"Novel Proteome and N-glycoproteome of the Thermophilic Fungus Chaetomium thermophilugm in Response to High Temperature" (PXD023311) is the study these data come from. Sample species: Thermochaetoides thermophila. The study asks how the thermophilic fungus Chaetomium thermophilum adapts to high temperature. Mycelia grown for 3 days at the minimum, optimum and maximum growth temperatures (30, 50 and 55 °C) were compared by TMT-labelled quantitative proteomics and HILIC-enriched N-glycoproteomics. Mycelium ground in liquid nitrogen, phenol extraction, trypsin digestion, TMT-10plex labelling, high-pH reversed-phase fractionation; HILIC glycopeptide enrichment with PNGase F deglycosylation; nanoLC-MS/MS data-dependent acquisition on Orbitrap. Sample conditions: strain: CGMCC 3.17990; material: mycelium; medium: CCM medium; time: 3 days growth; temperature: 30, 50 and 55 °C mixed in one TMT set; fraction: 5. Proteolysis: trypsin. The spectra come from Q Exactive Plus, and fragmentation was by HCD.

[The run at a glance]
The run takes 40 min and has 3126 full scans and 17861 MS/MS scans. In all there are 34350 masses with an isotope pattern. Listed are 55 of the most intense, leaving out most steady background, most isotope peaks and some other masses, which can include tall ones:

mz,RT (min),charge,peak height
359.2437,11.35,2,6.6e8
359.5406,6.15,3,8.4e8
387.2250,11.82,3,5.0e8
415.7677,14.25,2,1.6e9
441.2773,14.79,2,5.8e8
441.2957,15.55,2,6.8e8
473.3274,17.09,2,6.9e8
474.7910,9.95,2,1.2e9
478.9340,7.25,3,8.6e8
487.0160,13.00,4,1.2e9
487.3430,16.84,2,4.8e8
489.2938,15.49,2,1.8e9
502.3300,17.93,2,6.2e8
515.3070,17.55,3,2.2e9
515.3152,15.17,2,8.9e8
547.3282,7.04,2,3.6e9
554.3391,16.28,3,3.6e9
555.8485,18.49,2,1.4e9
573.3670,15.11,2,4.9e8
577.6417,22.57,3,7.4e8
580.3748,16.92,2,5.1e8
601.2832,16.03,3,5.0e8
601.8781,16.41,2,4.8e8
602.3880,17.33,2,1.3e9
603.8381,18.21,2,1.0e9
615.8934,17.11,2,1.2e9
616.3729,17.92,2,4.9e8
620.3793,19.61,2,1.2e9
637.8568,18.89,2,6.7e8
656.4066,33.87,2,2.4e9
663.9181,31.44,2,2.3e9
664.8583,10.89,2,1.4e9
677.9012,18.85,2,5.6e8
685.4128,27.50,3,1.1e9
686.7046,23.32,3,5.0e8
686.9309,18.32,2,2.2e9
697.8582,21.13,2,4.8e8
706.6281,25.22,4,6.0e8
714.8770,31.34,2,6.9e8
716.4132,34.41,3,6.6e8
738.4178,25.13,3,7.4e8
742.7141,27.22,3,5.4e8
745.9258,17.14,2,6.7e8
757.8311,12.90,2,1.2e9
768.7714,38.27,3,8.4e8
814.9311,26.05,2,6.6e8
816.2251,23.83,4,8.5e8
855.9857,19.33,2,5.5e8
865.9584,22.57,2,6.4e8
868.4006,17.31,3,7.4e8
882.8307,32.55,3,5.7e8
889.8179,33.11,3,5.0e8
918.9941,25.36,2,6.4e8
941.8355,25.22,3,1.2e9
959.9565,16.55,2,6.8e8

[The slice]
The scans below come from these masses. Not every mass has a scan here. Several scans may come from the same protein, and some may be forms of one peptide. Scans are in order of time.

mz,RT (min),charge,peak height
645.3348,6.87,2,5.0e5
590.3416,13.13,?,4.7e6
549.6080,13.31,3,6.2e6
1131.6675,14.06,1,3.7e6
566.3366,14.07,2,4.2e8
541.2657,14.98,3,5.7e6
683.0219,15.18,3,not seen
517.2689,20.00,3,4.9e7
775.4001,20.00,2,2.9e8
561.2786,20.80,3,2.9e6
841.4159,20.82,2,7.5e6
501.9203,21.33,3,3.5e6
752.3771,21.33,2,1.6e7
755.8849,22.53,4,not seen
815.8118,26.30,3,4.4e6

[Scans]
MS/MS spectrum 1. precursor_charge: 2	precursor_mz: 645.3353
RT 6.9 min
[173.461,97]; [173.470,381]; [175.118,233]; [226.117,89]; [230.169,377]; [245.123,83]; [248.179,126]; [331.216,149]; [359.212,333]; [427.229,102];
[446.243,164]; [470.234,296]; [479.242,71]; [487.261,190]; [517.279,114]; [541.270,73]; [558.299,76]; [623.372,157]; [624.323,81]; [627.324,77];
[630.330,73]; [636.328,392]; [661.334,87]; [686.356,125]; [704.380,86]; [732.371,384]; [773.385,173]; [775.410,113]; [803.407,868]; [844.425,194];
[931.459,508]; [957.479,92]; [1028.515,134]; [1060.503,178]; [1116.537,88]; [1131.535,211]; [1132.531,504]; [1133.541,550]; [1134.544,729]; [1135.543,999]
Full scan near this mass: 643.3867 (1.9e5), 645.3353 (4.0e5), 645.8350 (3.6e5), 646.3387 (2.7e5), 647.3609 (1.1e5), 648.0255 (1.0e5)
Putative IDs:
  (tmt)-ESASGAAPGASR [0.99]
Peaks accounted for: y1 (175.118), y5 (487.261), y6 (558.299), y8 (686.356), y9 (773.385), y10 (844.425), y11 (931.459), b1 (359.212), b2 (446.243), b3 (517.279), b5 (661.334), b6 (732.371), b7 (803.407), b9 (957.479), b10 (1028.515), y2-NH3 (245.123), y5-NH3 (470.234), y6-NH3 (541.270), a1 (331.216), a6 (704.380), a7 (775.410), parent-H2O 2+ (636.328), internal APG (226.117), intact tag (230.169)

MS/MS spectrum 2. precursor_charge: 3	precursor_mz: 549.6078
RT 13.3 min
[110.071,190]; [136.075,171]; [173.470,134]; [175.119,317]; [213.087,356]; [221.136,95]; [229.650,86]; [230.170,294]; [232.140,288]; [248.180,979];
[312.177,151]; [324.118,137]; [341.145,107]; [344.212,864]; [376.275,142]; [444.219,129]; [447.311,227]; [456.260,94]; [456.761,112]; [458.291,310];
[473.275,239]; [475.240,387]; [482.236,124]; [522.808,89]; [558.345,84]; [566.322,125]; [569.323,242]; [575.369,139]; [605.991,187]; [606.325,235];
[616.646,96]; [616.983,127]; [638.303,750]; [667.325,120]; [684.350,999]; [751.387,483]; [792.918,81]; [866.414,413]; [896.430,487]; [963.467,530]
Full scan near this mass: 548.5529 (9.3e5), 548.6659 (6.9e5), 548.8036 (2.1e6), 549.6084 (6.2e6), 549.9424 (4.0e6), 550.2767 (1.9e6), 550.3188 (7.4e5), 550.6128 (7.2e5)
Putative IDs:
  (tmt)-NPQDPDIYYHR [0.99]
Peaks accounted for: y1 (175.119), y2 (312.177), y3 (475.240), y4 (638.303), y5 (751.387), y6 (866.414), y7 (963.467), y7 2+ (482.236), b1 (344.212), b3 (569.323), b4 (684.350), b6 (896.430), b4-NH3 (667.325), internal DP (213.087), internal PQD (341.145), immonium H (110.071), immonium Y (136.075), intact tag (230.170)

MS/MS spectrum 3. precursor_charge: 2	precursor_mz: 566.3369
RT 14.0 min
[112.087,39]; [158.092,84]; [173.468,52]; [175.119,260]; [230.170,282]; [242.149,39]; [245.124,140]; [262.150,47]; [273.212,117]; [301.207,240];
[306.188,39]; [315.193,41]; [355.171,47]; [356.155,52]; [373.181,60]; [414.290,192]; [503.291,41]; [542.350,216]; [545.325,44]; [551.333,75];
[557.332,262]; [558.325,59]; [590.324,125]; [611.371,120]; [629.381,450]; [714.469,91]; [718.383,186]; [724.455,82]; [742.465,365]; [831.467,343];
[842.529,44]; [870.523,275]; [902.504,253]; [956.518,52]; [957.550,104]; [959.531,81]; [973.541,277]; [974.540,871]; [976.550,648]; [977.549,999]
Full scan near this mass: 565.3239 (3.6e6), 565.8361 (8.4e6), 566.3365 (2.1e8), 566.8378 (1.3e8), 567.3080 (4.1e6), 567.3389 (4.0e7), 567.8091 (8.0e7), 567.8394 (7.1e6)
Putative IDs:
  (tmt)-ALQSLQSR [0.99]
Peaks accounted for: y1 (175.119), y2 (262.150), y4 (503.291), y5 (590.324), y6 (718.383), y7 (831.467), b1 (301.207), b2 (414.290), b3 (542.350), b4 (629.381), b5 (742.465), b6 (870.523), b7 (957.550), y1-NH3 (158.092), y2-NH3 (245.124), y3-NH3 (373.181), b4-H2O (611.371), b5-H2O (724.455), a1 (273.212), a5 (714.469), a6 (842.529), parent-H2O 2+ (557.332), internal LQ (242.149), immonium R-NH3 (112.087), intact tag (230.170)

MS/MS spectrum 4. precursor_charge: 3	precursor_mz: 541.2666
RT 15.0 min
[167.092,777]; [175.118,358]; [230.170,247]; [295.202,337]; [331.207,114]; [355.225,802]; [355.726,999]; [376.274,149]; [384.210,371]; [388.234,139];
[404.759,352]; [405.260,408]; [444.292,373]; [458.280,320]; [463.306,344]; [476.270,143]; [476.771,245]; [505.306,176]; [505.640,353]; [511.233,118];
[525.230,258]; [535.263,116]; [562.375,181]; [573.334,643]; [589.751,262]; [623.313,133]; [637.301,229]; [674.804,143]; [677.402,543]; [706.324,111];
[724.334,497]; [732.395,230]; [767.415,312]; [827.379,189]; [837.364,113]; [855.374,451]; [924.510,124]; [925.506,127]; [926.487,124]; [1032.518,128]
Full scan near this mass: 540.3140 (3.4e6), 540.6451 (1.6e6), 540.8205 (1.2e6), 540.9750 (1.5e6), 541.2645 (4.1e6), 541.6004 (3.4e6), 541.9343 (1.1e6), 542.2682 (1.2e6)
Putative IDs:
  (tmt)-DYESMH(cam)EIGVR [0.90]
Peaks accounted for: y1 (175.118), y3 (331.207), y4 (444.292), y5 (573.334), y6 (767.415), y6 2+ (384.210), b3 (637.301), b4 (724.334), b5 (855.374), b6 2+ (525.230), b7 2+ (589.751), b9 2+ (674.804), b4-H2O (706.324), b5-H2O (837.364), a5 (827.379), parent-H2O 3+ (535.263), intact tag (230.170)

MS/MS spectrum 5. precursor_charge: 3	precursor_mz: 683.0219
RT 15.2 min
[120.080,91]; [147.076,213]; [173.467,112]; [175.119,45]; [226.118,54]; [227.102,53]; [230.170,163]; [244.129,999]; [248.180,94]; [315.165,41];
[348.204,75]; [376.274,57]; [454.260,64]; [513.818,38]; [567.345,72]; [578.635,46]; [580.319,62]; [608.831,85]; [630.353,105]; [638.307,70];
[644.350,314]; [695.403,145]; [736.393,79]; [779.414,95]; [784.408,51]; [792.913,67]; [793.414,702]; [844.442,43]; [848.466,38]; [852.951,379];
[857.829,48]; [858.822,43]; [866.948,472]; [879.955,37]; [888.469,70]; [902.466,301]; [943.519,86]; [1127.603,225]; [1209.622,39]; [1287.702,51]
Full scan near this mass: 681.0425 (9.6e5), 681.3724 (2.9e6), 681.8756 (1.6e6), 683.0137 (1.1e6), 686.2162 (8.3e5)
Putative IDs:
  (tmt)-EAGEGK(tmt)EGAPSNFAPQ [0.99]
Peaks accounted for: y1 (147.076), y2 (244.129), y3 (315.165), b7 2+ (580.319), b8 2+ (608.831), b9 (1287.702), b9 2+ (644.350), b11 2+ (736.393), b12 2+ (793.414), b13 2+ (866.948), b14 2+ (902.466), y2-H2O (226.118), y2-NH3 (227.102), b12-H2O 2+ (784.408), immonium F (120.080), intact tag (230.170)

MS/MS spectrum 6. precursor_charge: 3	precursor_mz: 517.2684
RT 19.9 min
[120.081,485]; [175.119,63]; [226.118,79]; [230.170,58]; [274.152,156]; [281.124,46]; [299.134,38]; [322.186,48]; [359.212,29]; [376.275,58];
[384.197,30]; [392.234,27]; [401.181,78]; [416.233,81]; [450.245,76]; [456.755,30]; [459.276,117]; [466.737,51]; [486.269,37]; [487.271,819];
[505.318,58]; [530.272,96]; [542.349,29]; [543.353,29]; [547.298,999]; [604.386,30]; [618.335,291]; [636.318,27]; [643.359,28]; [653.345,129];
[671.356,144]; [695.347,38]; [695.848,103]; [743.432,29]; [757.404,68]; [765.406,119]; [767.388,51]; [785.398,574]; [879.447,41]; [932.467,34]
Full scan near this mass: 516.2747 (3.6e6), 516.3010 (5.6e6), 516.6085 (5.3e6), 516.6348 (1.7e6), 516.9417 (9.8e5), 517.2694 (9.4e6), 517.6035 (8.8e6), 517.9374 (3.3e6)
Putative IDs:
  (tmt)-EGAPSNFAPQFR [0.99]
Peaks accounted for: y1 (175.119), y2 (322.186), y3 (450.245), y4 (547.298), y4 2+ (274.152), y5 (618.335), y6 (765.406), y7 (879.447), b1 (359.212), b2 (416.233), b3 (487.271), b5 (671.356), b6 (785.398), b7 (932.467), y4-NH3 (530.272), b5-H2O (653.345), b6-H2O (767.388), a3 (459.276), a5 (643.359), a6 (757.404), internal PQ (226.118), internal PSN-H2O (281.124), internal PSN (299.134), immonium F (120.081), intact tag (230.170)

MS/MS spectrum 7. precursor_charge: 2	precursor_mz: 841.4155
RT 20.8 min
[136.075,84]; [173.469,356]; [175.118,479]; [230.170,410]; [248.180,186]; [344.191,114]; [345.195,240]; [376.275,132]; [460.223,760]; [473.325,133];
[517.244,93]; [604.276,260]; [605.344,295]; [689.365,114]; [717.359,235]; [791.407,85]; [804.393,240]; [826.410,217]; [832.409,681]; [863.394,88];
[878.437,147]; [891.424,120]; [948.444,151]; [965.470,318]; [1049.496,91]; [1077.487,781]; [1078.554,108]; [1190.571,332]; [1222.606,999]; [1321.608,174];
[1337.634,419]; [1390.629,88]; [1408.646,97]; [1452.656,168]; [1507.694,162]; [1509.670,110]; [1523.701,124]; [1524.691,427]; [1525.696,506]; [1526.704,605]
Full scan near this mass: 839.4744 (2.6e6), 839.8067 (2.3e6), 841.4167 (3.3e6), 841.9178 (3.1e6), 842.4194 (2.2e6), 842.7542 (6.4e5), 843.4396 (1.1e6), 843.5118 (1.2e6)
Putative IDs:
  (tmt)-DDGSLSSGELMSVR [0.99]
Peaks accounted for: y1 (175.118), y5 (605.344), y7 (791.407), y8 (878.437), y9 (965.470), y10 (1078.554), y12 (1222.606), y13 (1337.634), b1 (345.195), b2 (460.223), b3 (517.244), b4 (604.276), b5 (717.359), b6 (804.393), b7 (891.424), b8 (948.444), b9 (1077.487), b10 (1190.571), b11 (1321.608), b12 (1408.646), y3-NH3 (344.191), b12-H2O (1390.629), a5 (689.365), a9 (1049.496), parent-H2O 2+ (832.409), intact tag (230.170)

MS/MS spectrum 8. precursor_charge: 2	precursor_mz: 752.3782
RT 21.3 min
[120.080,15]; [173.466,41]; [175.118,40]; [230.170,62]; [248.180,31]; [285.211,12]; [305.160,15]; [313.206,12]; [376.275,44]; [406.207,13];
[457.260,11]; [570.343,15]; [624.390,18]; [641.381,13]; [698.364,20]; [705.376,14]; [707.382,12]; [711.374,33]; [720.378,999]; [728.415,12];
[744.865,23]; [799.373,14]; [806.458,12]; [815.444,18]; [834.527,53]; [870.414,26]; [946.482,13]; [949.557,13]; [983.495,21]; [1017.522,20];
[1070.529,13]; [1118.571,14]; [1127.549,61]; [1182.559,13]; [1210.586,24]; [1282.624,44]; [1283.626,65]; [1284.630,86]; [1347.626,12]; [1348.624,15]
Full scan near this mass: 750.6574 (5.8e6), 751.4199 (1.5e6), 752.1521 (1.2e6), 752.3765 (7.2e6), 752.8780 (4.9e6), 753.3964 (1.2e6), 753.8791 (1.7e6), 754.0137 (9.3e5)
Putative IDs:
  (tmt)-M(ox)GSIASSMATFR [0.90]
Peaks accounted for: y1 (175.118), y7 (799.373), y8 (870.414), y9 (983.495), y10 (1070.529), y11 (1127.549), b5 (705.376), b10 (1182.559), y2-NH3 (305.160), y3-NH3 (406.207), b3-CH4SO (457.260), b4-CH4SO (570.343), b5-CH4SO (641.381), b6-CH4SO (728.415), b7-CH4SO (815.444), b8-CH4SO (946.482), b9-CH4SO (1017.522), b10-CH4SO (1118.571), parent-CH4SO 2+ (720.378), immonium F (120.080), intact tag (230.170)

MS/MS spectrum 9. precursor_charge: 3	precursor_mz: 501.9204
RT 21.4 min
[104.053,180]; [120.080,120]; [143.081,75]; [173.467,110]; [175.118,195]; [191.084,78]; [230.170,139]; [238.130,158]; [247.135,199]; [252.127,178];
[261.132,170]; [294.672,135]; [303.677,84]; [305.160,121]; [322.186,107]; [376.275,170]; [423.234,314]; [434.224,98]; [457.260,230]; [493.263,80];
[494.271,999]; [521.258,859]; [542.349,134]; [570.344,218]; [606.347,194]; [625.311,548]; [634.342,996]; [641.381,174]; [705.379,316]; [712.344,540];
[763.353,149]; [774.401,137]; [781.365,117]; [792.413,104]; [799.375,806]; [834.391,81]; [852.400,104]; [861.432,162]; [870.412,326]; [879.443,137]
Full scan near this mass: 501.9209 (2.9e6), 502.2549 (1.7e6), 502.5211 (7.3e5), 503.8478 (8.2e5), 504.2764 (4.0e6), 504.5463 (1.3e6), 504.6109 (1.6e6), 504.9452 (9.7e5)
Same neutral mass as scan 8, at another charge and at about the same time. Shared peaks include scan 8's b5, y1, y7 and y8.
Putative IDs:
  (tmt)-M(ox)GSIASSMATFR [0.99]
Peaks accounted for: y1 (175.118), y2 (322.186), y3 (423.234), y4 (494.271), y5 (625.311), y6 (712.344), y7 (799.375), y8 (870.412), b2 (434.224), b3 (521.258), b4 (634.342), b5 (705.379), b6 (792.413), b7 (879.443), y2-NH3 (305.160), y7-H2O (781.365), y8-H2O (852.400), b3-CH4SO (457.260), b4-CH4SO (570.344), b5-CH4SO (641.381), b6-H2O (774.401), b7-H2O (861.432), a3 (493.263), a4 (606.347), immonium M (104.053), immonium F (120.080), intact tag (230.170)

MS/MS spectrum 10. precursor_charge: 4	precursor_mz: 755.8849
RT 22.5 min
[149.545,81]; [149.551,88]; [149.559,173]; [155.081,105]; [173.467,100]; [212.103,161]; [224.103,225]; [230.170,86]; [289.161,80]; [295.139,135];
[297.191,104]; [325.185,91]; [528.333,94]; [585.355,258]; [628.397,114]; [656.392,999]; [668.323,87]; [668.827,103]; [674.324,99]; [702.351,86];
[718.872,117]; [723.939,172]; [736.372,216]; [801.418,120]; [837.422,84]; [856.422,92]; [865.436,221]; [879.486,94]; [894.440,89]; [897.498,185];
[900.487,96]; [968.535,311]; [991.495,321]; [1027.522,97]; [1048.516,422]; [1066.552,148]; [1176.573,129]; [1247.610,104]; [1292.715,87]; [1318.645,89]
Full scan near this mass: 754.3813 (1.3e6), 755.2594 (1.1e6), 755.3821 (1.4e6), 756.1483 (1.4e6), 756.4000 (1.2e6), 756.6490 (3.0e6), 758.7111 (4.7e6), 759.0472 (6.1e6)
Putative IDs:
  (tmt)-RAEPMPELGPEHTESEVVVNALDNR with an M+2 precursor [0.90]
Peaks accounted for: y2 (289.161), y6 (702.351), y7 (801.418), y8 (900.487), b11 2+ (718.872), intact tag (230.170)

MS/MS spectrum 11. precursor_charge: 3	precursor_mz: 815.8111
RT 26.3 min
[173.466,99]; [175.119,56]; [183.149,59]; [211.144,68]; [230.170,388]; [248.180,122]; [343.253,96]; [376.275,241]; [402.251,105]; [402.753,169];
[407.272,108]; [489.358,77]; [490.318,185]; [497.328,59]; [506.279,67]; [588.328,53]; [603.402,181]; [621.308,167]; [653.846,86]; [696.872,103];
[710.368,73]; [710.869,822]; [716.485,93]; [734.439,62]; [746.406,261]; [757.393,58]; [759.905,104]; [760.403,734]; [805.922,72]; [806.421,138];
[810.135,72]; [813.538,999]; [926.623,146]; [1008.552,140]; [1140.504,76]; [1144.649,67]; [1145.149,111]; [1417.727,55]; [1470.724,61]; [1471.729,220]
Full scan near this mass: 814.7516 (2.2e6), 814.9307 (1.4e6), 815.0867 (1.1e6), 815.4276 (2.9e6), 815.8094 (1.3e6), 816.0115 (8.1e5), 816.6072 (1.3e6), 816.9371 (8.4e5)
Putative IDs:
  (tmt)-ETK(tmt)PTC(cam)MNVLPLINK(tmt) [0.99]
Peaks accounted for: y1 (376.275), y2 (490.318), y3 (603.402), y4 (716.485), y5 (813.538), y5 2+ (407.272), y6 (926.623), b6 2+ (588.328), b7 2+ (653.846), b8 2+ (710.869), b9 2+ (760.403), parent-NH3 3+ (810.135), internal LP-CO (183.149), internal LP (211.144), intact tag (230.170)

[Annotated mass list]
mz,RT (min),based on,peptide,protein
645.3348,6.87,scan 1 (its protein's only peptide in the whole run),(tmt)-ESASGAAPGASR,Zinc finger domain-containing protein (G0SFQ6) (rests on one peptide)
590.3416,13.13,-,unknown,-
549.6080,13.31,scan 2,(tmt)-NPQDPDIYYHR,Mitochondrial import receptor subunit-like protein (G0SE88)
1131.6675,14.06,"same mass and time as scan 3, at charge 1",(tmt)-ALQSLQSR,40S ribosomal protein s10-like protein (G0RZD8)
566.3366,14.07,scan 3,(tmt)-ALQSLQSR,40S ribosomal protein s10-like protein (G0RZD8)
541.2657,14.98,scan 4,(tmt)-DYESMH(cam)EIGVR,40S ribosomal protein s10-like protein (G0RZD8)
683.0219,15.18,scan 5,(tmt)-EAGEGK(tmt)EGAPSNFAPQ,40S ribosomal protein s10-like protein (G0RZD8)
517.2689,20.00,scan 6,(tmt)-EGAPSNFAPQFR,40S ribosomal protein s10-like protein (G0RZD8)
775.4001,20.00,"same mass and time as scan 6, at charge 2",(tmt)-EGAPSNFAPQFR,40S ribosomal protein s10-like protein (G0RZD8)
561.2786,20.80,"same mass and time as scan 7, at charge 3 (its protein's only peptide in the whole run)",(tmt)-DDGSLSSGELMSVR,Methyltransferase-like protein (G0SAM8) (rests on one peptide)
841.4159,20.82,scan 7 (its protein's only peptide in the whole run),(tmt)-DDGSLSSGELMSVR,Methyltransferase-like protein (G0SAM8) (rests on one peptide)
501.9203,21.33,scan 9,(tmt)-M(ox)GSIASSMATFR,Mitochondrial import receptor subunit-like protein (G0SE88)
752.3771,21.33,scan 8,(tmt)-M(ox)GSIASSMATFR,Mitochondrial import receptor subunit-like protein (G0SE88)
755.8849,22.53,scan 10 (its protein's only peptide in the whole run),(tmt)-RAEPMPELGPEHTESEVVVNALDNR with an M+2 precursor,Methyltransferase-like protein (G0SAM8) (rests on one peptide)
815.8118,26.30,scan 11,(tmt)-ETK(tmt)PTC(cam)MNVLPLINK(tmt),Mitochondrial import receptor subunit-like protein (G0SE88)

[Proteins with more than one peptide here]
- Scans 2, 8, 9 and 11: 3 peptides of Mitochondrial import receptor subunit-like protein (CTHT_0062880, G0SE88, Chaetomium thermophilum). These scans cover residues 399-409, 450-461 and 503-517 of its 617 residues.
- Scans 3, 4, 5 and 6: 4 peptides of 40S ribosomal protein s10-like protein (CTHT_0002610, G0RZD8, Chaetomium thermophilum). These scans cover residues 26-36, 43-50 and 129-146 of its 159 residues.
- Scans 7 and 10: 2 peptides of Methyltransferase-like protein (CTHT_0042840, G0SAM8, Chaetomium thermophilum). These scans cover residues 265-278 and 327-351 of its 495 residues.